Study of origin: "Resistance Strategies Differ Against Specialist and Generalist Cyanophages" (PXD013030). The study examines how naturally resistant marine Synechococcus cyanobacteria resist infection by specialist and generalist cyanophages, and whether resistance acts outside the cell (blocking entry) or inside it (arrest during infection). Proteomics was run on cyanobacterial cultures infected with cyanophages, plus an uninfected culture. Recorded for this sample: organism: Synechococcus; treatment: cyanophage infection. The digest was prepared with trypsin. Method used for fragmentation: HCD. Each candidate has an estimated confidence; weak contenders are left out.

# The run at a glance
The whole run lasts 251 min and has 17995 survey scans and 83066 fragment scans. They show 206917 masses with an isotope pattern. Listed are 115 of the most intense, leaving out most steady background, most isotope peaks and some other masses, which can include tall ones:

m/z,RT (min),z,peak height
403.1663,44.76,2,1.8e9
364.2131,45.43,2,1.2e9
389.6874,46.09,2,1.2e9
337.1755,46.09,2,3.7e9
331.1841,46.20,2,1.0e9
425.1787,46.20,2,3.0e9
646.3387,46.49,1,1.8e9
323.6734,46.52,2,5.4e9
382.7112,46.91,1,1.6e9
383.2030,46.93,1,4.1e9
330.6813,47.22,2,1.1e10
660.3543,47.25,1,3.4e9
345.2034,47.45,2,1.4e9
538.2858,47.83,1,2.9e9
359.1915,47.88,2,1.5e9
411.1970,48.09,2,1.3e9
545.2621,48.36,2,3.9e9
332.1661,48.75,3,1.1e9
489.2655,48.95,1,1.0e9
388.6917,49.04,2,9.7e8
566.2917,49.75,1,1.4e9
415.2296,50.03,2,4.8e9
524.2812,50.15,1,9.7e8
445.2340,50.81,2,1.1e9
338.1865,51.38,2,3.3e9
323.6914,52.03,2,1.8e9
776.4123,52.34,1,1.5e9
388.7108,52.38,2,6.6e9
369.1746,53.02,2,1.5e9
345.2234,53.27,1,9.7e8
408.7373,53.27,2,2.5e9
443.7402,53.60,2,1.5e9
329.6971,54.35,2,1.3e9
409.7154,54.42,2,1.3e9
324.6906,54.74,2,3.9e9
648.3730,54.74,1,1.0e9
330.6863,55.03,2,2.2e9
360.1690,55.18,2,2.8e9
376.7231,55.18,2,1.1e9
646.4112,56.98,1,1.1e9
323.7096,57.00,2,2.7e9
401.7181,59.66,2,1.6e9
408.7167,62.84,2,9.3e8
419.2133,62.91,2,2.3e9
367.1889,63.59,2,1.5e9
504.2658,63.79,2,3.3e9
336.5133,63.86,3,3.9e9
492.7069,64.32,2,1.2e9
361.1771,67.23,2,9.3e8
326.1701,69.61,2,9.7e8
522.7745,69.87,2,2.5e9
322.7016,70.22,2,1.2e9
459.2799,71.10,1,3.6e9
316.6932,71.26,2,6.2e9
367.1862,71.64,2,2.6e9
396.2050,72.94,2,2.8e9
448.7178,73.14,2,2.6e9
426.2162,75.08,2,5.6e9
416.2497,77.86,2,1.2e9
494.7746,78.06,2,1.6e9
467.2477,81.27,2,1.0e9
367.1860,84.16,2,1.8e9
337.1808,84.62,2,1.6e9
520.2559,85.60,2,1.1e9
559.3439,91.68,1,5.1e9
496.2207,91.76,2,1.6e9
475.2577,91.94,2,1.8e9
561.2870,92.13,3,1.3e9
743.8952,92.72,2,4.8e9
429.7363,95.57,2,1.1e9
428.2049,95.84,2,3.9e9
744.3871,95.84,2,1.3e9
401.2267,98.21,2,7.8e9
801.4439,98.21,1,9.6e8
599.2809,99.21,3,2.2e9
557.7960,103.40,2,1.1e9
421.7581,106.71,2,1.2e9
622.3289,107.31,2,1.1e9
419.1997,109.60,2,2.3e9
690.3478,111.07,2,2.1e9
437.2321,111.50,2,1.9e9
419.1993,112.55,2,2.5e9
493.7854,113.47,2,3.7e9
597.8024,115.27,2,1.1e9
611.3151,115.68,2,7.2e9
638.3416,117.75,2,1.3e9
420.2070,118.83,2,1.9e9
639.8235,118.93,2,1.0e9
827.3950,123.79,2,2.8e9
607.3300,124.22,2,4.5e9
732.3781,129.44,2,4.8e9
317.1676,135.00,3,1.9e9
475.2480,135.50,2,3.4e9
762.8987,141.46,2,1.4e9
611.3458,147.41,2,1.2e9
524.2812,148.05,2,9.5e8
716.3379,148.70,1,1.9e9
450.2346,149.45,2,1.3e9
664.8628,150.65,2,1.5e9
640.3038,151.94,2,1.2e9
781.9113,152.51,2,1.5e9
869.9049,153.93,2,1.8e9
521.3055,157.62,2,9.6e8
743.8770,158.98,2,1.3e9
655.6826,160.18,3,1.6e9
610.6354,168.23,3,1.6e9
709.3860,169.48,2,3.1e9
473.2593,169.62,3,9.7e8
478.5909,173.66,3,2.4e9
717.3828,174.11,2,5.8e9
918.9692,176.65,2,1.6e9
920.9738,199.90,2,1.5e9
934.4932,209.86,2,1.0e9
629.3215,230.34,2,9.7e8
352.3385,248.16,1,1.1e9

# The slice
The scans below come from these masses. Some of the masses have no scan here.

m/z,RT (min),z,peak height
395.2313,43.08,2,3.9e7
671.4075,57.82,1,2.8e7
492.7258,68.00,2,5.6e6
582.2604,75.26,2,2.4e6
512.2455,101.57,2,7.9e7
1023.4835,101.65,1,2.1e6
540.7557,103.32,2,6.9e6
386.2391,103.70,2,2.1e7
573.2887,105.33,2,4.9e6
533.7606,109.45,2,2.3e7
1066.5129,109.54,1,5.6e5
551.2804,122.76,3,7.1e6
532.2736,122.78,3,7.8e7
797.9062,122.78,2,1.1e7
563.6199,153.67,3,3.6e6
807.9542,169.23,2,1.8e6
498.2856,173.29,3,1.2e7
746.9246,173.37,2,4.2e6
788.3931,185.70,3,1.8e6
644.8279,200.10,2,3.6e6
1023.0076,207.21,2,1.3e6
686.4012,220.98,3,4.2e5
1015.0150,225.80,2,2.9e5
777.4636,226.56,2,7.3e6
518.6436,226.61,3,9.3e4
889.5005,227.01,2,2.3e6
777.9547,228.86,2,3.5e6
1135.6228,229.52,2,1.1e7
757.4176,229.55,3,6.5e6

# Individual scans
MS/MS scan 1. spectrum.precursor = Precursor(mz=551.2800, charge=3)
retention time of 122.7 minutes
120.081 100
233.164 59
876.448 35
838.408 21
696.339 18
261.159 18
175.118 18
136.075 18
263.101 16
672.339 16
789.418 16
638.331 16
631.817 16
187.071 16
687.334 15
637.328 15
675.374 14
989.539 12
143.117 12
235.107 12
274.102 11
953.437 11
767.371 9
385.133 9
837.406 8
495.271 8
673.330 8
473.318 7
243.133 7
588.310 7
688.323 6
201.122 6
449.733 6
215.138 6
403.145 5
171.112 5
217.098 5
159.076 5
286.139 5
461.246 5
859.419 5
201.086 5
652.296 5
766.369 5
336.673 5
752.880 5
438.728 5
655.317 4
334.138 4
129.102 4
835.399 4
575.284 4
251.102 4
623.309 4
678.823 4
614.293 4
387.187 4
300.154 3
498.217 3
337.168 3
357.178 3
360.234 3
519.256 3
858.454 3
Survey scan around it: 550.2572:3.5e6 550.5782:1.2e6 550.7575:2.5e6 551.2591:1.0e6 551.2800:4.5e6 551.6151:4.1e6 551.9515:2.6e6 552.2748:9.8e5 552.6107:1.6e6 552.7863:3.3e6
Suggested sequence: FLESGELSNSDLK(cam)R
Reliability: probable
Fragment annotation: 175.12 (y1 +R) | 360.23 (y2 +K(cam)) | 473.32 (y3 +L) | 675.37 (y5 +SD) | 789.42 (y6 +N) | 876.45 (y7 +S) | 438.73 (y7^2) | 989.54 (y8 +L) | 495.27 (y8^2) | 631.82 (y11^2 +SGE) | 696.34 (y12^2 +E) | 752.88 (y13^2 +L) | 261.16 (b2 +FL) | 859.42 (y7-NH3) | 623.31 (y11-NH3^2) | 687.33 (y12-H2O^2) | 233.16 (a2) | 159.08 (internal GE-CO) | 187.07 (internal GE) | 201.12 (internal LS) | 215.14 (internal LE-CO) | 243.13 (internal LE) | 274.10 (internal ESG) | 300.15 (internal GEL) | 387.19 (internal LESG) | 403.15 (internal ESGE) | 120.08 (imm. F)

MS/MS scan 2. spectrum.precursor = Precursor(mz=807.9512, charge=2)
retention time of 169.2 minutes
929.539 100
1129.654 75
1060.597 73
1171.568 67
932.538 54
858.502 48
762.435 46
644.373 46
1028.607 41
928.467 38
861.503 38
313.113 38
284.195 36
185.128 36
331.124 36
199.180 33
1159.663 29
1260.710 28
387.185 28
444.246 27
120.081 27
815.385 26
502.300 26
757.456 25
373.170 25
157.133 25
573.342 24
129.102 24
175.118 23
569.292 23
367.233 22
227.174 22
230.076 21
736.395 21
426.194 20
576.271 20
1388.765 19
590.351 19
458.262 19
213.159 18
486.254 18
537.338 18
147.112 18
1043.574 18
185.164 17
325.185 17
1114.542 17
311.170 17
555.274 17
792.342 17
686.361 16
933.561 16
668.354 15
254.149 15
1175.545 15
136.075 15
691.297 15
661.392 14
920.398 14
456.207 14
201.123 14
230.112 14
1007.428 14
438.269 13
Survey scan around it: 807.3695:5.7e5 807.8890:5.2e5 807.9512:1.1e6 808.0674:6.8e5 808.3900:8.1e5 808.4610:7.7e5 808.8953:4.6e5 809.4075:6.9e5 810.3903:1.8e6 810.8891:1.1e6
Suggested sequence: IASDVTVATIAAGAVQK
Reliability: probable
Fragment annotation: 147.11 (y1 +K) | 502.30 (y5) | 644.37 (y7 +AA) | 757.46 (y8 +I) | 858.50 (y9 +T) | 929.54 (y10 +A) | 1028.61 (y11 +V) | 1129.65 (y12 +T) | 185.13 (b2 +IA) | 387.19 (b4 +SD) | 486.25 (b5 +V) | 129.10 (y1-H2O) | 254.15 (b3-H2O) | 569.29 (b6-H2O) | 668.35 (b7-H2O) | 157.13 (a2) | 458.26 (a5) | 373.17 (internal ASDV)
Looks chimeric with: LLGATVQAVTAGTATLK/2 at m/z 807.97, with 227.17 (b2) | 284.20 (b3) | 590.35 (y6) | 762.44 (y8) | 861.50 (y9) | 932.54 (y10) | 1060.60 (y11) | 1159.66 (y12) | 1260.71 (y13) | 1388.77 (y15)

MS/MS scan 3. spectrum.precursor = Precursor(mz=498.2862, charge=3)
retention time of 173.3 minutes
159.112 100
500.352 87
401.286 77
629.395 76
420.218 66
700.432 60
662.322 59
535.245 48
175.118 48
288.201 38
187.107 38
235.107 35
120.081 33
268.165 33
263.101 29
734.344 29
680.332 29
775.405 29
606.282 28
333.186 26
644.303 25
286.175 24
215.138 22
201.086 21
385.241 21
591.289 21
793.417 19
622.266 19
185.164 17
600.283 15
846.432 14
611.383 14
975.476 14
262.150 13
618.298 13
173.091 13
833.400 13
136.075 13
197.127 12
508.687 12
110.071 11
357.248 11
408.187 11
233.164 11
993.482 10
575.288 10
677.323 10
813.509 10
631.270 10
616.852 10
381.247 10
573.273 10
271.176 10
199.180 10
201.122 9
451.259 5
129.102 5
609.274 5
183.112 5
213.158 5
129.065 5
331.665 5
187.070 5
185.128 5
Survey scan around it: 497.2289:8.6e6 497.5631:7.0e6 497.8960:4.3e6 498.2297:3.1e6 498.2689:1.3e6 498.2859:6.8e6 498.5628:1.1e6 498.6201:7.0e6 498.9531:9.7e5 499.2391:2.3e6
Suggested sequence: EIQHTALAEVLLR
Reliability: confident
Fragment annotation: 175.12 (y1 +R) | 288.20 (y2 +L) | 401.29 (y3 +L) | 500.35 (y4 +V) | 629.40 (y5 +E) | 700.43 (y6 +A) | 813.51 (y7 +L) | 680.33 (b6) | 793.42 (b7 +L) | 271.18 (y2-NH3) | 611.38 (y5-H2O) | 616.85 (y11-H2O^2) | 591.29 (b5-H2O) | 662.32 (b6-H2O) | 331.67 (b6-H2O^2) | 775.41 (b7-H2O) | 975.48 (b9-H2O) | 215.14 (a2) | 173.09 (internal TA) | 185.13 (internal AL) | 185.16 (internal VL-CO) | 201.09 (internal AE) | 213.16 (internal VL) | 268.17 (internal TAL-H2O) | 286.18 (internal TAL) | 110.07 (imm. H)

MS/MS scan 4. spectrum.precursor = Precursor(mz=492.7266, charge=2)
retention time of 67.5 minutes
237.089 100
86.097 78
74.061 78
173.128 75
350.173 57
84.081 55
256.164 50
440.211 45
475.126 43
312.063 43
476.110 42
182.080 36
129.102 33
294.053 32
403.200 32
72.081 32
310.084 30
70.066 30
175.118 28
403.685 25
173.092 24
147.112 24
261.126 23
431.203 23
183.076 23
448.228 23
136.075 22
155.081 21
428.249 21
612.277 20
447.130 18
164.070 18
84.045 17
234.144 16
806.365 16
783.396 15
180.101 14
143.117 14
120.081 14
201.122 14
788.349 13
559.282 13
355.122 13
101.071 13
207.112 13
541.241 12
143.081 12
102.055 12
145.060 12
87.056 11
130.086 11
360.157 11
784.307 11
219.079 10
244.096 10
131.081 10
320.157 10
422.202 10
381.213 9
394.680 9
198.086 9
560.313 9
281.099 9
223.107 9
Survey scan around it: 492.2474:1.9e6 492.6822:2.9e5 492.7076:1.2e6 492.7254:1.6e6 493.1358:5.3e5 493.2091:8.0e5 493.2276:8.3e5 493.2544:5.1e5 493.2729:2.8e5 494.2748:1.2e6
Suggested sequence: no confident match

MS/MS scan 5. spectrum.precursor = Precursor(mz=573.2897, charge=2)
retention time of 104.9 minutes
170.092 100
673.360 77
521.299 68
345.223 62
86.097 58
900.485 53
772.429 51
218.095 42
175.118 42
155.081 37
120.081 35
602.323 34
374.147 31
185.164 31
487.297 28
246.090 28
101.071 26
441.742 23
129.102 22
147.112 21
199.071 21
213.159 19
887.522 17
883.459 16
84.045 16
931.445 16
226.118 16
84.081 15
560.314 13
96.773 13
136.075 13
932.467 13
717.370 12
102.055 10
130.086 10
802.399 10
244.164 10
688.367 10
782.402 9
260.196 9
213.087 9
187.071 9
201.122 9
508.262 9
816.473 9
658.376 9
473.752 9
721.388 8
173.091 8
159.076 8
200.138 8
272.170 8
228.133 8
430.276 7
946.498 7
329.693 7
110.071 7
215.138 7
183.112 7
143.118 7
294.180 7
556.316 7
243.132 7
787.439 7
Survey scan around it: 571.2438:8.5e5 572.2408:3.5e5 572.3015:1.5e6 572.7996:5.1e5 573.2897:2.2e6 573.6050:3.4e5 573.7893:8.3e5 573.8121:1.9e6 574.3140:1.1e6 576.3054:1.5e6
Suggested sequence: (cam)-GMQVADAQLR
Reliability: possible
Alternative assignments: GM(cam)QVADAQLR, unlikely
Localization is not certain.
Fragment annotation for the leading candidate: 175.12 (y1 +R) | 487.30 (y4 +AQL) | 602.32 (y5 +D) | 673.36 (y6 +A) | 772.43 (y7 +V) | 900.49 (y8 +Q) | 246.09 (b2 +(cam)-GM) | 374.15 (b3 +Q) | 883.46 (y8-NH3) | 441.74 (y8-H2O^2) | 218.10 (a2) | 84.05 (imm. Q-NH3) | 86.10 (imm. L/I) | 101.07 (imm. Q)

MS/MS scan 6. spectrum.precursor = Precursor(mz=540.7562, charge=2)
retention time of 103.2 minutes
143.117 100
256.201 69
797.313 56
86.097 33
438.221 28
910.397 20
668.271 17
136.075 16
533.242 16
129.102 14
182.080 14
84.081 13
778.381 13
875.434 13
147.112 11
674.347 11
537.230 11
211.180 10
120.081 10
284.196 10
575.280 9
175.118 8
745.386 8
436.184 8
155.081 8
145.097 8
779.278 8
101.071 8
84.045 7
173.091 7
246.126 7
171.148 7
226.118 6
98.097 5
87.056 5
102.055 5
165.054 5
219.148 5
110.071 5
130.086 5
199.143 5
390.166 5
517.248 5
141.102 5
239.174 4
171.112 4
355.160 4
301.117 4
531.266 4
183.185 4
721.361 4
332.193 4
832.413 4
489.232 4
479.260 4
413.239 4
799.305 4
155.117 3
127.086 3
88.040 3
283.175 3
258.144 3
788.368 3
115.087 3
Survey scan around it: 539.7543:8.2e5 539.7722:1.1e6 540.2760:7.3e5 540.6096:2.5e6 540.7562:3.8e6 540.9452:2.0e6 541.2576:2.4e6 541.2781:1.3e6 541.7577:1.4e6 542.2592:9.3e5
Suggested sequence: (cam)-LLEMTC(cam)EK
Reliability: probable
Fragment annotation: 147.11 (y1 +K) | 436.18 (y3 +C(cam)E) | 537.23 (y4 +T) | 668.27 (y5 +M) | 797.31 (y6 +E) | 910.40 (y7 +L) | 171.11 (b1 +(cam)-L) | 284.20 (b2 +L) | 413.24 (b3 +E) | 129.10 (y1-H2O) | 130.09 (y1-NH3) | 258.14 (y2-H2O) | 143.12 (a1) | 256.20 (a2) | 84.05 (imm. E-H2O) | 84.08 (imm. K-NH3) | 86.10 (imm. L/I) | 102.06 (imm. E)

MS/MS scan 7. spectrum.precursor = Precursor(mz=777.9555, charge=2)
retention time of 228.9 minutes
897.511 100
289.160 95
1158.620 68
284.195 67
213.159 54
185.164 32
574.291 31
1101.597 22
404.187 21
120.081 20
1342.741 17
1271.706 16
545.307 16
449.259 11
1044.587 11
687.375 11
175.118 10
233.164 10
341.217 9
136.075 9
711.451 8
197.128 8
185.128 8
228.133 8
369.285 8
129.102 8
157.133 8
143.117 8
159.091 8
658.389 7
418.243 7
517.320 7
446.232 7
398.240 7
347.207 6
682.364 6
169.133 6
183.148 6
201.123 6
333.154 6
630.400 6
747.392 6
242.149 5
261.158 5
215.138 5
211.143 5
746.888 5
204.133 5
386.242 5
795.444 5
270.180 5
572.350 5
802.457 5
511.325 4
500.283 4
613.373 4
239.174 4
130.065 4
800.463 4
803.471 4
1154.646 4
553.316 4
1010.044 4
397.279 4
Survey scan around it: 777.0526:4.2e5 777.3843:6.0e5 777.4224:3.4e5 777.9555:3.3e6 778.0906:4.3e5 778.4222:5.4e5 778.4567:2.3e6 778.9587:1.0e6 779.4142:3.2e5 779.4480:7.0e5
Suggested sequence: VLALGGFPLIGIN(deam)NR
Reliability: confident
Fragment annotation: 175.12 (y1 +R) | 289.16 (y2 +N) | 404.19 (y3 +N(deam)) | 574.29 (y5 +GI) | 687.38 (y6 +I) | 800.46 (y7 +L) | 897.51 (y8 +P) | 449.26 (y8^2) | 1044.59 (y9 +F) | 1101.60 (y10 +G) | 1158.62 (y11 +G) | 1271.71 (y12 +L) | 1342.74 (y13 +A) | 213.16 (b2 +VL) | 284.20 (b3 +A) | 397.28 (b4 +L) | 511.33 (b6 +GG) | 658.39 (b7 +F) | 185.16 (a2) | 369.29 (a4) | 157.13 (internal LA-CO) | 183.15 (internal PL-CO) | 185.13 (internal LA) | 211.14 (internal PL) | 228.13 (internal LGG) | 242.15 (internal ALG) | 120.08 (imm. F)

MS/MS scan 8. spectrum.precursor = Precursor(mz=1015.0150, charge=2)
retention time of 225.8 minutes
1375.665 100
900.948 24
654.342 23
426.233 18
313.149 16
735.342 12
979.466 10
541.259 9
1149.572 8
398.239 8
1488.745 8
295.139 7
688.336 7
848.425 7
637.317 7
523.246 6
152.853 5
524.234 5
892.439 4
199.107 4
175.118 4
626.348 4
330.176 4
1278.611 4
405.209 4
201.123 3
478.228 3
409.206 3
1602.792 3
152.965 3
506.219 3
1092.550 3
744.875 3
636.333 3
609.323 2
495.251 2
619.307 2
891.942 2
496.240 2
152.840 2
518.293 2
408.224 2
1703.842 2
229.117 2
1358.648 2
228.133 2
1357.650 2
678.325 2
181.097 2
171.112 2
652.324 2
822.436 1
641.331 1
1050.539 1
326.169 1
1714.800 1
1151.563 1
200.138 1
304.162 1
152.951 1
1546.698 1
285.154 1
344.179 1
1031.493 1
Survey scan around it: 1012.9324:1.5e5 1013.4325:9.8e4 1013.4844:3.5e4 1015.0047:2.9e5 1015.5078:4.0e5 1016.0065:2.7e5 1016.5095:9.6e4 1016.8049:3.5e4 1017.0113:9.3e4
Suggested sequence: DLPTNLPEGLMLGC(cam)ITER
Reliability: probable
Fragment annotation: 175.12 (y1 +R) | 304.16 (y2 +E) | 405.21 (y3 +T) | 518.29 (y4 +I) | 678.33 (y5 +C(cam)) | 735.34 (y6 +G) | 848.43 (y7 +L) | 979.47 (y8 +M) | 1092.55 (y9 +L) | 1149.57 (y10 +G) | 1278.61 (y11 +E) | 1375.67 (y12 +P) | 688.34 (y12^2) | 1488.75 (y13 +L) | 744.88 (y13^2) | 1602.79 (y14 +N) | 1703.84 (y15 +T) | 900.95 (y16^2 +P) | 229.12 (b2 +DL) | 326.17 (b3 +P) | 541.26 (b5 +TN) | 654.34 (b6 +L) | 1050.54 (b10) | 1357.65 (y12-H2O) | 1358.65 (y12-NH3) | 891.94 (y16-H2O^2) | 892.44 (y16-NH3^2) | 409.21 (b4-H2O) | 523.25 (b5-H2O) | 524.23 (b5-NH3) | 636.33 (b6-H2O) | 637.32 (b6-NH3) | 201.12 (a2) | 626.35 (a6) | 171.11 (internal GL) | 181.10 (internal PT-H2O) | 199.11 (internal PT) | 200.14 (internal NL-CO) | 228.13 (internal NL) | 295.14 (internal PTN-H2O) | 313.15 (internal PTN) | 344.18 (internal ITE) | 426.23 (internal LPTN) | 641.33 (internal PEGLML) | 652.32 (internal PTNLPE)

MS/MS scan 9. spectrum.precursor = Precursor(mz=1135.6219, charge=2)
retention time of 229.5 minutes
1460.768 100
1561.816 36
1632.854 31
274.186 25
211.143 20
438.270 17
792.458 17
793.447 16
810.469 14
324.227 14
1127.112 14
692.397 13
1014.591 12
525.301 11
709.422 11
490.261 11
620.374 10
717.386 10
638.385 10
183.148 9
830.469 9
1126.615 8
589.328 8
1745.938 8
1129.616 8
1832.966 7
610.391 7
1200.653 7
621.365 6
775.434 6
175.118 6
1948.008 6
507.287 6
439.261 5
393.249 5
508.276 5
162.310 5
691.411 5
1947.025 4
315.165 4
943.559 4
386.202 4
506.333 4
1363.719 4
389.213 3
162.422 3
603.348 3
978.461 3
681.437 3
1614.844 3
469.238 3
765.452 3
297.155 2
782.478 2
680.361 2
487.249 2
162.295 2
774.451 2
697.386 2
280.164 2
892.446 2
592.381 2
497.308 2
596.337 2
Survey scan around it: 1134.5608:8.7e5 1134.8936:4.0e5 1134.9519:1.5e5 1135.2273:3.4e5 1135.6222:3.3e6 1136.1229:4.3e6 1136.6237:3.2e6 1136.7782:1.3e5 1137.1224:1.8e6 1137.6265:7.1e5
Suggested sequence: PLLNSLATPYADALLQVTDVR
Reliability: confident
Fragment annotation: 175.12 (y1 +R) | 274.19 (y2 +V) | 389.21 (y3 +D) | 490.26 (y4 +T) | 589.33 (y5 +V) | 717.39 (y6 +Q) | 830.47 (y7 +L) | 943.56 (y8 +L) | 1014.59 (y9 +A) | 1129.62 (y10 +D) | 1200.65 (y11 +A) | 1363.72 (y12 +Y) | 1460.77 (y13 +P) | 1561.82 (y14 +T) | 1632.85 (y15 +A) | 1745.94 (y16 +L) | 1832.97 (y17 +S) | 1947.03 (y18 +N) | 211.14 (b2 +PL) | 324.23 (b3 +L) | 438.27 (b4 +N) | 525.30 (b5 +S) | 638.39 (b6 +L) | 709.42 (b7 +A) | 810.47 (b8 +T) | 1614.84 (y15-H2O) | 507.29 (b5-H2O) | 508.28 (b5-NH3) | 620.37 (b6-H2O) | 691.41 (b7-H2O) | 692.40 (b7-NH3) | 792.46 (b8-H2O) | 793.45 (b8-NH3) | 183.15 (a2) | 497.31 (a5) | 610.39 (a6) | 782.48 (a8) | 1126.62 (p-H2O^2) | 1127.11 (p-NH3^2) | 297.16 (internal LNS-H2O) | 315.17 (internal LNS) | 386.20 (internal NSLA)

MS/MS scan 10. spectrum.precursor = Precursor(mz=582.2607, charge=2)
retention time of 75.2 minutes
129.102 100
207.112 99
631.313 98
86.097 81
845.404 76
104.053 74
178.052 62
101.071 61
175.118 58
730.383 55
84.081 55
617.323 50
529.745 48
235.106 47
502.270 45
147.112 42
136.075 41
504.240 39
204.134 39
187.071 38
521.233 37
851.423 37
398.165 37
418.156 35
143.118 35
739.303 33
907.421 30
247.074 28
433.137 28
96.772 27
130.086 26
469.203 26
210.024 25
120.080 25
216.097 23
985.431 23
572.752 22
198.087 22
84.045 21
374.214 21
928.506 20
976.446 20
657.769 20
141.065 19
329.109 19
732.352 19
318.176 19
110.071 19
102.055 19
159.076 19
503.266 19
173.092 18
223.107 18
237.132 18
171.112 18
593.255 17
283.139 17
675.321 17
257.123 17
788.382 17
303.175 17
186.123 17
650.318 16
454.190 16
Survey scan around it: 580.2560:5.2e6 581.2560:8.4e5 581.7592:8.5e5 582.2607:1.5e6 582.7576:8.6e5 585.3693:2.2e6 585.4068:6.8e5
Suggested sequence: ADMDVEQAQR picked at isotope +1
Reliability: confident
Fragment annotation: 175.12 (y1 +R) | 303.18 (y2 +Q) | 374.21 (y3 +A) | 502.27 (y4 +Q) | 631.31 (y5 +E) | 730.38 (y6 +V) | 845.40 (y7 +D) | 976.45 (y8 +M) | 187.07 (b2 +AD) | 433.14 (b4 +MD) | 159.08 (a2) | 572.75 (p-H2O^2) | 84.05 (imm. E-H2O) | 101.07 (imm. Q) | 102.06 (imm. E) | 104.05 (imm. M)

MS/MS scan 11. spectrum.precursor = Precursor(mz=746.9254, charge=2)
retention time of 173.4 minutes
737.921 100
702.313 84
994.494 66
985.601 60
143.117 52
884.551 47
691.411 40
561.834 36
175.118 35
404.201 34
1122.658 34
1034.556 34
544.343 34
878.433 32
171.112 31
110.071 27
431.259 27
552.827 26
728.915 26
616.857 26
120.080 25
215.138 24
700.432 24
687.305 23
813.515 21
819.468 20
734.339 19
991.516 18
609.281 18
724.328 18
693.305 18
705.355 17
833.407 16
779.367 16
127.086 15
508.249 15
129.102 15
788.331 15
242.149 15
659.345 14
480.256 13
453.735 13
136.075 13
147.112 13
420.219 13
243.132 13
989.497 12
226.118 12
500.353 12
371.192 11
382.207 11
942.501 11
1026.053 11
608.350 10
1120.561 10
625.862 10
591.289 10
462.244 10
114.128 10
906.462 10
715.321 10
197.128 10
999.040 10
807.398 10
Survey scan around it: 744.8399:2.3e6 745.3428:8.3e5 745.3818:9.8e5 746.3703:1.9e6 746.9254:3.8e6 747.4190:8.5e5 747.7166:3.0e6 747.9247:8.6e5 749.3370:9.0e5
Same neutral mass as scan 3, in a different charge state and at about the same time. The peaks in common include scan 3's y1, y4, y6 and y7.
Suggested sequence: EIQHTALAEVLLR
Reliability: confident
Fragment annotation: 175.12 (y1 +R) | 500.35 (y4 +VLL) | 700.43 (y6 +AE) | 813.52 (y7 +L) | 884.55 (y8 +A) | 985.60 (y9 +T) | 1122.66 (y10 +H) | 561.83 (y10^2) | 625.86 (y11^2 +Q) | 243.13 (b2 +EI) | 371.19 (b3 +Q) | 508.25 (b4 +H) | 552.83 (y10-H2O^2) | 616.86 (y11-H2O^2) | 591.29 (b5-H2O) | 215.14 (a2) | 480.26 (a4) | 737.92 (p-H2O^2) | 110.07 (imm. H)

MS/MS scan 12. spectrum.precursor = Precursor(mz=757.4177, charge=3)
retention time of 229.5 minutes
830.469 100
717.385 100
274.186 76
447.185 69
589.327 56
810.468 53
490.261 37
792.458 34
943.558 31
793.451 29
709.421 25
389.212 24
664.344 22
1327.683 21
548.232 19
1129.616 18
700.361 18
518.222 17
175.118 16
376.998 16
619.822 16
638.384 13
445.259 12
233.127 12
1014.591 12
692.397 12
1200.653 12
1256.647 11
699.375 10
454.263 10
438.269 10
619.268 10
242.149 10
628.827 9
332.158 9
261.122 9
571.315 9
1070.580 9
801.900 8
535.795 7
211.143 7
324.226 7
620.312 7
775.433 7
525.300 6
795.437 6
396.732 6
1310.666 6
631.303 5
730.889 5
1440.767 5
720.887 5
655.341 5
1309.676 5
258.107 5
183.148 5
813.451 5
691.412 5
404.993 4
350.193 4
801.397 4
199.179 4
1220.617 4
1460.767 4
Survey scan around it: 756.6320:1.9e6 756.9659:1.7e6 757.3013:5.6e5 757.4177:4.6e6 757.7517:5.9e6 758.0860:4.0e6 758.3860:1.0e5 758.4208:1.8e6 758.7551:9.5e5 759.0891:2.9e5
The same neutral mass as scan 9, at another charge and at about the same time. Shared peaks include that scan's y5, y6, y7, y8, y9, y10, y11 and y13.
Suggested sequence: PLLNSLATPYADALLQVTDVR
Reliability: confident
Fragment annotation: 175.12 (y1 +R) | 274.19 (y2 +V) | 389.21 (y3 +D) | 490.26 (y4 +T) | 589.33 (y5 +V) | 717.39 (y6 +Q) | 830.47 (y7 +L) | 943.56 (y8 +L) | 1014.59 (y9 +A) | 1129.62 (y10 +D) | 1200.65 (y11 +A) | 1460.77 (y13 +PY) | 730.89 (y13^2) | 211.14 (b2 +PL) | 324.23 (b3 +L) | 438.27 (b4 +N) | 525.30 (b5 +S) | 638.38 (b6 +L) | 709.42 (b7 +A) | 810.47 (b8 +T) | 1070.58 (b10 +PY) | 1256.65 (b12 +AD) | 1327.68 (b13 +A) | 1440.77 (b14 +L) | 571.32 (y5-H2O) | 699.38 (y6-H2O) | 700.36 (y6-NH3) | 350.19 (y6-H2O^2) | 691.41 (b7-H2O) | 692.40 (b7-NH3) | 792.46 (b8-H2O) | 1309.68 (b13-H2O) | 1310.67 (b13-NH3) | 183.15 (a2) | 233.13 (internal PY-CO) | 242.15 (internal LQ) | 258.11 (internal ADA) | 261.12 (internal PY) | 332.16 (internal PYA) | 447.19 (internal PYAD) | 518.22 (internal PYADA) | 631.30 (internal PYADAL)

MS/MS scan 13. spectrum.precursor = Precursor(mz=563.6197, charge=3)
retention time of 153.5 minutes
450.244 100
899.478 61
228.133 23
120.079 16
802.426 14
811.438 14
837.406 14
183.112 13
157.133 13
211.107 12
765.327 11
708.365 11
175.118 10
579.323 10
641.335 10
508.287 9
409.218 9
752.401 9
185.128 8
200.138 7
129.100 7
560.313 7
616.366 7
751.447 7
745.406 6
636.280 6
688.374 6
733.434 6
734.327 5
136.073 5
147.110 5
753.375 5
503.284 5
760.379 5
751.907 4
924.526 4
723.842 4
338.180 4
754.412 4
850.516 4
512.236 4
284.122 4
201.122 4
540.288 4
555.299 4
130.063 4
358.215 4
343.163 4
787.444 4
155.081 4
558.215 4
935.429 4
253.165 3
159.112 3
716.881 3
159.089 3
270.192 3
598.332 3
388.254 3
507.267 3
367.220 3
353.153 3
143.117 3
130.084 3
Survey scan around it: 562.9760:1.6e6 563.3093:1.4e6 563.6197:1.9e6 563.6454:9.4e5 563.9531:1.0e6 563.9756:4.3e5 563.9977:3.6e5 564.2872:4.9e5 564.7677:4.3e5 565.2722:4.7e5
Suggested sequence: HAGSPWELGLTEVHR
Reliability: probable
Fragment annotation: 175.12 (y1 +R) | 540.29 (y4 +EVH) | 641.34 (y5 +T) | 754.41 (y6 +L) | 811.44 (y7 +G) | 924.53 (y8 +L) | 353.15 (b4) | 636.28 (b6 +PW) | 765.33 (b7 +E) | 935.43 (b9 +LG) | 159.09 (imm. W)

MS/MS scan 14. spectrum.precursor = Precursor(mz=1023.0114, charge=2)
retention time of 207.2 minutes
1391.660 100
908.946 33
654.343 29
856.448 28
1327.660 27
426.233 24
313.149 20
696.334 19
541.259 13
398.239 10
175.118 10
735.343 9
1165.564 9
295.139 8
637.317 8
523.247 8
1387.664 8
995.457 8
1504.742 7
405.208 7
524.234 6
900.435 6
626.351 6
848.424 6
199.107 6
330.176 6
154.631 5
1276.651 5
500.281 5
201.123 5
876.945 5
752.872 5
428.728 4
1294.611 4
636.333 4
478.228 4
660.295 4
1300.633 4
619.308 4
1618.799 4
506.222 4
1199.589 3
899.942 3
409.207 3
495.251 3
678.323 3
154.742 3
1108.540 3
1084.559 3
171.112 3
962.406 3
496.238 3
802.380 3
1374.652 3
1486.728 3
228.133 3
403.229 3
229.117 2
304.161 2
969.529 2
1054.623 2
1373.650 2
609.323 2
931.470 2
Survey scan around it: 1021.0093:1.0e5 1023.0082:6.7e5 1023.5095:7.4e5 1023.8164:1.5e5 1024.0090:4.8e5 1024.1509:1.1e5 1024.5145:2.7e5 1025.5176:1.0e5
Against scan 8, this peptide measures about 15.99 Da heavier. Recurring here: scan 8's b5, b6, y1, y2, y3, y5, y6 and y7. Shifted by that mass: that scan's y8 to 995.46, y9 to 1108.54, y10 to 1165.56, y11 to 1294.61, y12 to 1391.66.
Suggested sequence: DLPTNLPEGLM(ox)LGC(cam)ITER
Reliability: probable
Fragment annotation: 175.12 (y1 +R) | 304.16 (y2 +E) | 405.21 (y3 +T) | 678.32 (y5 +C(cam)I) | 735.34 (y6 +G) | 848.42 (y7 +L) | 995.46 (y8 +M(ox)) | 1108.54 (y9 +L) | 1165.56 (y10 +G) | 1294.61 (y11 +E) | 1391.66 (y12 +P) | 696.33 (y12^2) | 1504.74 (y13 +L) | 752.87 (y13^2) | 1618.80 (y14 +N) | 908.95 (y16^2 +PT) | 229.12 (b2 +DL) | 541.26 (b5 +PTN) | 654.34 (b6 +L) | 500.28 (y4-H2O) | 1327.66 (y12-CH4SO) | 1373.65 (y12-H2O) | 1486.73 (y13-H2O) | 876.95 (y16-CH4SO^2) | 899.94 (y16-H2O^2) | 900.44 (y16-NH3^2) | 409.21 (b4-H2O) | 523.25 (b5-H2O) | 524.23 (b5-NH3) | 636.33 (b6-H2O) | 637.32 (b6-NH3) | 201.12 (a2) | 626.35 (a6) | 171.11 (internal GL) | 199.11 (internal PT) | 228.13 (internal NL) | 295.14 (internal PTN-H2O) | 313.15 (internal PTN) | 426.23 (internal LPTN) | 1374.65 (y12-H2O M+1)

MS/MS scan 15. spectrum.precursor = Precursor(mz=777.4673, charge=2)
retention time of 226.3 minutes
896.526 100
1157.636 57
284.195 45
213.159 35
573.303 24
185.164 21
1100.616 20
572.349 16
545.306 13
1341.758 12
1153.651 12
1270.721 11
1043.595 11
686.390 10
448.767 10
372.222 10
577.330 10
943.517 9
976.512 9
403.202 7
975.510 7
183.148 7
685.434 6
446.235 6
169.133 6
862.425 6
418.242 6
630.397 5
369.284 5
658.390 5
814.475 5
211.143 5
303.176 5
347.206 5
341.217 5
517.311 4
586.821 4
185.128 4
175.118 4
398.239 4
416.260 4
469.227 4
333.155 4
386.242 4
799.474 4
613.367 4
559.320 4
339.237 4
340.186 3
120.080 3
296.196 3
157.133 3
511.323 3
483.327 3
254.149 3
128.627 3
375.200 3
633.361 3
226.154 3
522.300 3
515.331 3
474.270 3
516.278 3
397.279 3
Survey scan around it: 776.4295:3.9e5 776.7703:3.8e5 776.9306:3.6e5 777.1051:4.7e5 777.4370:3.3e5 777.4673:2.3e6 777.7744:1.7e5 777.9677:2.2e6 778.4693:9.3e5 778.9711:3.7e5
Relative to scan 7, this peptide measures about 0.98 Da lighter. Shared peaks include that scan's b2, b3, b4, b6, b7 and y1. Shifted by that mass: that scan's y3 to 403.20, y5 to 573.30, y6 to 686.39, y7 to 799.47, y8 to 896.53.
Suggested sequence: VLALGGFPLIGINNR
Reliability: probable
Fragment annotation: 175.12 (y1 +R) | 403.20 (y3 +NN) | 573.30 (y5 +GI) | 686.39 (y6 +I) | 799.47 (y7 +L) | 896.53 (y8 +P) | 448.77 (y8^2) | 1043.60 (y9 +F) | 522.30 (y9^2) | 1100.62 (y10 +G) | 1157.64 (y11 +G) | 1270.72 (y12 +L) | 1341.76 (y13 +A) | 213.16 (b2 +VL) | 284.20 (b3 +A) | 397.28 (b4 +L) | 511.32 (b6 +GG) | 658.39 (b7 +F) | 185.16 (a2) | 369.28 (a4) | 483.33 (a6) | 630.40 (a7) | 157.13 (internal LA-CO) | 183.15 (internal PL-CO) | 185.13 (internal LA) | 211.14 (internal PL) | 375.20 (internal LGGF) | 398.24 (internal IGIN) | 120.08 (imm. F)

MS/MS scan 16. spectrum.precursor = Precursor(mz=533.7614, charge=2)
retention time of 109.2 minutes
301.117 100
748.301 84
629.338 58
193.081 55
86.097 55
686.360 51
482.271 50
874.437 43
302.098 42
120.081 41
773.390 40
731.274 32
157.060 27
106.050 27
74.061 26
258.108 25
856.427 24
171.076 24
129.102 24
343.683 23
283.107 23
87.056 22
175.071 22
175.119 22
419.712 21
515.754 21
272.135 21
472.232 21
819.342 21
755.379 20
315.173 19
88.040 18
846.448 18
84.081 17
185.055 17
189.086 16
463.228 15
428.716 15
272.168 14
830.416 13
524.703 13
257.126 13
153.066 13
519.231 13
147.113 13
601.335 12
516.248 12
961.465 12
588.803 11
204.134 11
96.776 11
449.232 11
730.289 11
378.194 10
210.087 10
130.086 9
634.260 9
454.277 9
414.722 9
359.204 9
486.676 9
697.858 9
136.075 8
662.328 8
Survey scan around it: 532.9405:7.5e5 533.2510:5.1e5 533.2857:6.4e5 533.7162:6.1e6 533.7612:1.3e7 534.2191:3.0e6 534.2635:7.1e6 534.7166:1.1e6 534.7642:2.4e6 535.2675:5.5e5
Suggested sequence: RDPLFGSTSS
Reliability: confident
Fragment annotation: 106.05 (y1 +S) | 193.08 (y2 +S) | 272.14 (b2 +RD) | 482.27 (b4 +PL) | 629.34 (b5 +F) | 315.17 (b5^2) | 686.36 (b6 +G) | 343.68 (b6^2) | 773.39 (b7 +S) | 874.44 (b8 +T) | 961.47 (b9 +S) | 88.04 (y1-H2O) | 175.07 (y2-H2O) | 755.38 (b7-H2O) | 378.19 (b7-H2O^2) | 856.43 (b8-H2O) | 428.72 (b8-H2O^2) | 472.23 (b9-H2O^2) | 454.28 (a4) | 846.45 (a8) | 171.08 (internal ST-H2O) | 189.09 (internal ST) | 74.06 (imm. T) | 86.10 (imm. L/I) | 120.08 (imm. F)

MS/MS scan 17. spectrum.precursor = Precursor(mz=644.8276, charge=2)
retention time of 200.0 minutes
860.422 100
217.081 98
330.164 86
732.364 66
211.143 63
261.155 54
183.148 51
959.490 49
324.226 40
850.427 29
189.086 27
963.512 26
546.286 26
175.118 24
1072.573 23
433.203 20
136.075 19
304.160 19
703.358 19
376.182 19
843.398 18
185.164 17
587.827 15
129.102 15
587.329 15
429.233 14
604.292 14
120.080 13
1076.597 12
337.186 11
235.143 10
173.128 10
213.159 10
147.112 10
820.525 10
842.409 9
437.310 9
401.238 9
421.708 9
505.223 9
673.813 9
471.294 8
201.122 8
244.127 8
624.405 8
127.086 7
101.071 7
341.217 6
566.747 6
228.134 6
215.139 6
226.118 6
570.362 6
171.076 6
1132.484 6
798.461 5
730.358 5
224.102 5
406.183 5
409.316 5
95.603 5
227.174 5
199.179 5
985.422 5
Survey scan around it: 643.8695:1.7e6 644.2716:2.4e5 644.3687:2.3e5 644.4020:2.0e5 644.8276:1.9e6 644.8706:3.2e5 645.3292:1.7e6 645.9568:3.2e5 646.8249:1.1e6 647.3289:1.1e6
Suggested sequence: SELVQWLEER
Reliability: confident
Fragment annotation: 175.12 (y1 +R) | 304.16 (y2 +E) | 433.20 (y3 +E) | 546.29 (y4 +L) | 732.36 (y5 +W) | 860.42 (y6 +Q) | 959.49 (y7 +V) | 1072.57 (y8 +L) | 217.08 (b2 +SE) | 330.16 (b3 +L) | 429.23 (b4 +V) | 842.41 (y6-H2O) | 843.40 (y6-NH3) | 421.71 (y6-H2O^2) | 189.09 (a2) | 401.24 (a4) | 185.16 (internal LV-CO) | 213.16 (internal LV) | 228.13 (internal VQ) | 341.22 (internal LVQ) | 101.07 (imm. Q)

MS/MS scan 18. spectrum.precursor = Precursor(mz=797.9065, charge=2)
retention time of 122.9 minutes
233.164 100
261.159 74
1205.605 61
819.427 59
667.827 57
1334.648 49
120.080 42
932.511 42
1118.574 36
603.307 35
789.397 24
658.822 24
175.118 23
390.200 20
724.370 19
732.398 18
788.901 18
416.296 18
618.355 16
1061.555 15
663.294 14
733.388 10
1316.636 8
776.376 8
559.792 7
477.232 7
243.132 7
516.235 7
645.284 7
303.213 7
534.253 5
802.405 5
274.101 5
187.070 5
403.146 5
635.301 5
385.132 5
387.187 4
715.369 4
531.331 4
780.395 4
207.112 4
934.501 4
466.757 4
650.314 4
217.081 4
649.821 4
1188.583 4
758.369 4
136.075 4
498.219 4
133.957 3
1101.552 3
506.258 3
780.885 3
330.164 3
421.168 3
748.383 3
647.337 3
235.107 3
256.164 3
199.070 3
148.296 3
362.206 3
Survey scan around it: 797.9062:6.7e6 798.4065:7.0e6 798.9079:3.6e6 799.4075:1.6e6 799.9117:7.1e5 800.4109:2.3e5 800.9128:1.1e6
Against scan 1, the neutral mass is about 57.02 Da lighter. Recurring here: that scan's b2 and y1. Moved by the same mass: scan 1's y2 to 303.21, y3 to 416.30, y5 to 618.36, y6 to 732.40, y7 to 819.43.
Suggested sequence: FLESGELSNSDLKR
Reliability: confident
Fragment annotation: 175.12 (y1 +R) | 303.21 (y2 +K) | 416.30 (y3 +L) | 618.36 (y5 +SD) | 732.40 (y6 +N) | 819.43 (y7 +S) | 932.51 (y8 +L) | 466.76 (y8^2) | 1061.56 (y9 +E) | 1118.57 (y10 +G) | 559.79 (y10^2) | 1205.61 (y11 +S) | 603.31 (y11^2) | 1334.65 (y12 +E) | 667.83 (y12^2) | 724.37 (y13^2 +L) | 261.16 (b2 +FL) | 390.20 (b3 +E) | 477.23 (b4 +S) | 534.25 (b5 +G) | 663.29 (b6 +E) | 776.38 (b7 +L) | 715.37 (y6-NH3) | 802.41 (y7-NH3) | 1101.55 (y10-NH3) | 1188.58 (y11-NH3) | 1316.64 (y12-H2O) | 658.82 (y12-H2O^2) | 645.28 (b6-H2O) | 758.37 (b7-H2O) | 233.16 (a2) | 362.21 (a3) | 506.26 (a5) | 635.30 (a6) | 748.38 (a7) | 788.90 (p-H2O^2) | 789.40 (p-NH3^2) | 187.07 (internal GE) | 199.07 (internal ES-H2O) | 217.08 (internal ES) | 243.13 (internal LE) | 274.10 (internal ESG) | 330.16 (internal LES) | 387.19 (internal LESG) | 403.15 (internal ESGE) | 120.08 (imm. F)

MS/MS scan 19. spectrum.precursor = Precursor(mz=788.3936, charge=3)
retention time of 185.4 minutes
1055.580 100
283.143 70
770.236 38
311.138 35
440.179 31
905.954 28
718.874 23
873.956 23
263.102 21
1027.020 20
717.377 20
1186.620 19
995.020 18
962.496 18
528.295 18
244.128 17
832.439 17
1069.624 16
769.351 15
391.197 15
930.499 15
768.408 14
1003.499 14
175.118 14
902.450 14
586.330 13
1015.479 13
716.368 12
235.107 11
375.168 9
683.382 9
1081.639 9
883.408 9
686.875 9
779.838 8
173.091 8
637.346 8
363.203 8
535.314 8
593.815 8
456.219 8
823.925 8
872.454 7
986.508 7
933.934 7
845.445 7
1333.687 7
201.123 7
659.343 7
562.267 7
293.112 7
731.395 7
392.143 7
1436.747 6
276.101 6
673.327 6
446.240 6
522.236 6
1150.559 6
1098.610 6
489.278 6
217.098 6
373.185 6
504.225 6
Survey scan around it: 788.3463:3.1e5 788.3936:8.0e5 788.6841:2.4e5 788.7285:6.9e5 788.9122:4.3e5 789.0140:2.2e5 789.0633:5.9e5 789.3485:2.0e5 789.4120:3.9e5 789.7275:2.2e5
Suggested sequence: FYEIM(ox)QVYGM(ox)PLKDVIQEK
Reliability: confident
Fragment annotation: 731.40 (y6) | 1069.62 (y9 +PLK) | 535.31 (y9^2) | 637.35 (y11^2 +GM(ox)) | 1436.75 (y12 +Y) | 718.87 (y12^2) | 768.41 (y13^2 +V) | 832.44 (y14^2 +Q) | 905.95 (y15^2 +M(ox)) | 962.50 (y16^2 +I) | 1027.02 (y17^2 +E) | 311.14 (b2 +FY) | 440.18 (b3 +E) | 686.88 (y12-CH4SO^2) | 823.93 (y14-NH3^2) | 873.96 (y15-CH4SO^2) | 930.50 (y16-CH4SO^2) | 995.02 (y17-CH4SO^2) | 283.14 (a2) | 375.17 (internal M(ox)QV)
Looks chimeric with: TAAFMPLQEVSINR/2 at m/z 788.91, with 173.09 (b2) | 175.12 (y1) | 244.13 (b3) | 391.20 (b4) | 489.28 (y4) | 522.24 (b5) | 845.45 (y7) | 1055.58 (y9) | 1186.62 (y10) | 1333.69 (y11)

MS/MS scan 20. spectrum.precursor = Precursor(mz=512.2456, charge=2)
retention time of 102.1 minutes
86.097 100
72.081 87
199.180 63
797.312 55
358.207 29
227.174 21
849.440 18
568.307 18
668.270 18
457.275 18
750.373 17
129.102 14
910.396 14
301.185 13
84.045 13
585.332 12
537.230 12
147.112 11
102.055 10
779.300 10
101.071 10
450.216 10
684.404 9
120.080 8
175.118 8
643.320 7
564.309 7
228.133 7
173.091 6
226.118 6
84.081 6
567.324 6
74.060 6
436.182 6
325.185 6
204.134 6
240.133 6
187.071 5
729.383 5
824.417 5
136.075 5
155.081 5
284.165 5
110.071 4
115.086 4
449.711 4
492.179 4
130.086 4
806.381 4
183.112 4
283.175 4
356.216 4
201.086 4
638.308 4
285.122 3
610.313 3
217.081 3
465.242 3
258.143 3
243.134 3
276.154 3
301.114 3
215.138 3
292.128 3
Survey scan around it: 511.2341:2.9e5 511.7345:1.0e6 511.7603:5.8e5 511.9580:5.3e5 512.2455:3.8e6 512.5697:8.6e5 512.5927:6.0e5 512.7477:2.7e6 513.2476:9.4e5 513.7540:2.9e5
Relative to scan 6, this peptide measures about 57.02 Da lighter. Recurring here: scan 6's y1, y3, y4, y5, y6 and y7. Shifted by that mass: that scan's b2 to 227.17, b3 to 356.22.
Suggested sequence: LLEMTC(cam)EK
Reliability: confident
Fragment annotation: 147.11 (y1 +K) | 276.15 (y2 +E) | 436.18 (y3 +C(cam)) | 537.23 (y4 +T) | 668.27 (y5 +M) | 797.31 (y6 +E) | 910.40 (y7 +L) | 227.17 (b2 +LL) | 356.22 (b3 +E) | 129.10 (y1-H2O) | 130.09 (y1-NH3) | 258.14 (y2-H2O) | 779.30 (y6-H2O) | 199.18 (a2) | 215.14 (internal LE-CO) | 243.13 (internal LE) | 74.06 (imm. T) | 84.05 (imm. E-H2O) | 84.08 (imm. K-NH3) | 86.10 (imm. L/I) | 102.06 (imm. E)

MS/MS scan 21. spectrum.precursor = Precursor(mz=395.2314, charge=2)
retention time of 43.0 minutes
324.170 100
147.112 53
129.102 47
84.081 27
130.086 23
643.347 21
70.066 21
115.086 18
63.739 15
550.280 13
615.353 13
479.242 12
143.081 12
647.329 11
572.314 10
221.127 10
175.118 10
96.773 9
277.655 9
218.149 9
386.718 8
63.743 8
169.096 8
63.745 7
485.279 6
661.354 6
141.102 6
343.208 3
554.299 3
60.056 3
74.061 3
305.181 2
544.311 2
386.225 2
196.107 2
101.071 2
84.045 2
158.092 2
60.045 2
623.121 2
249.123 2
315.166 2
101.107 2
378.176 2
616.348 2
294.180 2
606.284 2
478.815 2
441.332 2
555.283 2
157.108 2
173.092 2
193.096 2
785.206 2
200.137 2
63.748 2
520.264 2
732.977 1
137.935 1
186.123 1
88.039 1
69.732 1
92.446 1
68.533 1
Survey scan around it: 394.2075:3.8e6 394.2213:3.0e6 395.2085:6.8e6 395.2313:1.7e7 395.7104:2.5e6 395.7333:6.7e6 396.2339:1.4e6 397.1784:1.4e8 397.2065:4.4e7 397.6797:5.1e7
Suggested sequence: RLSQSAK
Reliability: possible
Fragment annotation: 147.11 (y1 +K) | 218.15 (y2 +A) | 305.18 (y3 +S) | 520.26 (y5 +SQ) | 485.28 (b4) | 572.31 (b5 +S) | 643.35 (b6 +A) | 129.10 (y1-H2O) | 130.09 (y1-NH3) | 200.14 (y2-H2O) | 554.30 (b5-H2O) | 555.28 (b5-NH3) | 277.66 (b5-H2O^2) | 615.35 (a6) | 386.23 (p-H2O^2) | 386.72 (p-NH3^2) | 60.05 (imm. S) | 84.05 (imm. Q-NH3) | 84.08 (imm. K-NH3) | 101.07 (imm. Q) | 101.11 (imm. K)

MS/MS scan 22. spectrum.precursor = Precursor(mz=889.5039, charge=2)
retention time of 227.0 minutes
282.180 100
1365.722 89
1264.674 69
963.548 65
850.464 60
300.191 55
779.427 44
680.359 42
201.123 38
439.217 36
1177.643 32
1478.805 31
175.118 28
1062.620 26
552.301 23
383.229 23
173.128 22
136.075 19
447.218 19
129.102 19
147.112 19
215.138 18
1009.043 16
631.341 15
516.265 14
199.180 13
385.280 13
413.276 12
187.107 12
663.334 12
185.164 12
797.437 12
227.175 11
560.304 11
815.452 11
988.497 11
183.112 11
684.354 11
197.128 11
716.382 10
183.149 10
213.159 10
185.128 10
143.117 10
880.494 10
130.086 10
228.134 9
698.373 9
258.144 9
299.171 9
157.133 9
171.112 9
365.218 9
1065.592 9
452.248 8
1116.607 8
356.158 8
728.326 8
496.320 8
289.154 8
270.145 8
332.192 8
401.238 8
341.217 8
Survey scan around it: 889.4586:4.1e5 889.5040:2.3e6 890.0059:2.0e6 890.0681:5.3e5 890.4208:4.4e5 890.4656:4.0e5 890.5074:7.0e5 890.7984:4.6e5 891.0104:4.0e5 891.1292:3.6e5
Suggested sequence: LSVLTSDVLAVQIYEK
Reliability: confident
Fragment annotation: 147.11 (y1 +K) | 439.22 (y3 +YE) | 552.30 (y4 +I) | 680.36 (y5 +Q) | 779.43 (y6 +V) | 850.46 (y7 +A) | 963.55 (y8 +L) | 1062.62 (y9 +V) | 1177.64 (y10 +D) | 1264.67 (y11 +S) | 1365.72 (y12 +T) | 1478.81 (y13 +L) | 201.12 (b2 +LS) | 300.19 (b3 +V) | 413.28 (b4 +L) | 716.38 (b7 +TSD) | 815.45 (b8 +V) | 129.10 (y1-H2O) | 130.09 (y1-NH3) | 258.14 (y2-H2O) | 663.33 (y5-NH3) | 183.11 (b2-H2O) | 282.18 (b3-H2O) | 698.37 (b7-H2O) | 797.44 (b8-H2O) | 173.13 (a2) | 385.28 (a4) | 880.49 (p-H2O^2) | 143.12 (internal AV-CO) | 157.13 (internal LA-CO) | 171.11 (internal AV) | 185.13 (internal LA) | 185.16 (internal VL-CO) | 187.11 (internal SV) | 197.13 (internal LT-H2O) | 213.16 (internal VL) | 215.14 (internal LT) | 228.13 (internal VQ) | 299.17 (internal AVQ) | 341.22 (internal VQI) | 401.24 (internal SVLT) | 136.08 (imm. Y)

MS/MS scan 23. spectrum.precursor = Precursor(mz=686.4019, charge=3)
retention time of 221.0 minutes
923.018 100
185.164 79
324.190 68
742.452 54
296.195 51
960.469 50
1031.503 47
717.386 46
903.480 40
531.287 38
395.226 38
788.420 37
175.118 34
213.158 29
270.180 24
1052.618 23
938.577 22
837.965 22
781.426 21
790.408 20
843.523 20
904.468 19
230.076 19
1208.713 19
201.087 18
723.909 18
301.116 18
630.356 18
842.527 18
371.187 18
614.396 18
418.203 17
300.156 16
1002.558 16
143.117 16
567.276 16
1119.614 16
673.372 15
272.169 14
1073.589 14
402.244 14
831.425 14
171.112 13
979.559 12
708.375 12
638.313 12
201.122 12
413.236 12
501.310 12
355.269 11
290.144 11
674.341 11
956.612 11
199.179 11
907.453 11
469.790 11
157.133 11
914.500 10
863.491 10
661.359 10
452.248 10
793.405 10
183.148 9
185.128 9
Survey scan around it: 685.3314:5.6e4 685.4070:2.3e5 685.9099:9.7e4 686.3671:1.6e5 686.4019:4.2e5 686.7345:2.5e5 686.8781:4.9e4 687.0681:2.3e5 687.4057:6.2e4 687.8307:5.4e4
Suggested sequence: VIGLLNTHGVS(fo)PVQLVLNR
Reliability: possible
Alternative assignments: VIGLLNT(fo)HGVSPVQLVLNR, unlikely
Localization is not certain.
Fragment annotation for the leading candidate: 175.12 (y1 +R) | 402.24 (y3 +LN) | 501.31 (y4 +V) | 614.40 (y5 +L) | 742.45 (y6 +Q) | 938.58 (y8 +PV) | 469.79 (y8^2) | 781.43 (y14^2) | 837.97 (y15^2 +L) | 923.02 (y17^2 +GL) | 979.56 (y18^2 +I) | 213.16 (b2 +VI) | 270.18 (b3 +G) | 1119.61 (b11) | 914.50 (y17-NH3^2) | 185.16 (a2)

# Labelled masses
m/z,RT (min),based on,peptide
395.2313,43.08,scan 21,RLSQSAK (uncertain)
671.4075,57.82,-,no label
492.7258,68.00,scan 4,no label
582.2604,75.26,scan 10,ADMDVEQAQR picked at isotope +1
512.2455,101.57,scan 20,LLEMTC(cam)EK
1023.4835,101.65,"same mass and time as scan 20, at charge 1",LLEMTC(cam)EK
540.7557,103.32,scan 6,(cam)-LLEMTC(cam)EK
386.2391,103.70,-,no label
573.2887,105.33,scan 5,(cam)-GMQVADAQLR (uncertain)
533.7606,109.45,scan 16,RDPLFGSTSS
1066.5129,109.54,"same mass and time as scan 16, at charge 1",RDPLFGSTSS
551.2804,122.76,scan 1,FLESGELSNSDLK(cam)R
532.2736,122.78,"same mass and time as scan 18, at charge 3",FLESGELSNSDLKR
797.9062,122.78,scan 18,FLESGELSNSDLKR
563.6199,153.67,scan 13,HAGSPWELGLTEVHR
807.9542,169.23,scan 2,IASDVTVATIAAGAVQK
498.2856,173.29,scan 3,EIQHTALAEVLLR
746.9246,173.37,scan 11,EIQHTALAEVLLR
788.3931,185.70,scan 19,FYEIM(ox)QVYGM(ox)PLKDVIQEK
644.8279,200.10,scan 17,SELVQWLEER
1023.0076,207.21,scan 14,DLPTNLPEGLM(ox)LGC(cam)ITER
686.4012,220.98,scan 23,VIGLLNTHGVS(fo)PVQLVLNR (site uncertain)
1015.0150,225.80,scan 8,DLPTNLPEGLMLGC(cam)ITER
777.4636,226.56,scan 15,VLALGGFPLIGINNR
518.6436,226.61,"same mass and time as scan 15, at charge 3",VLALGGFPLIGINNR
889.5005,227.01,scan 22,LSVLTSDVLAVQIYEK
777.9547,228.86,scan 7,VLALGGFPLIGIN(deam)NR
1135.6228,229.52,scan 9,PLLNSLATPYADALLQVTDVR
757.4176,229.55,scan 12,PLLNSLATPYADALLQVTDVR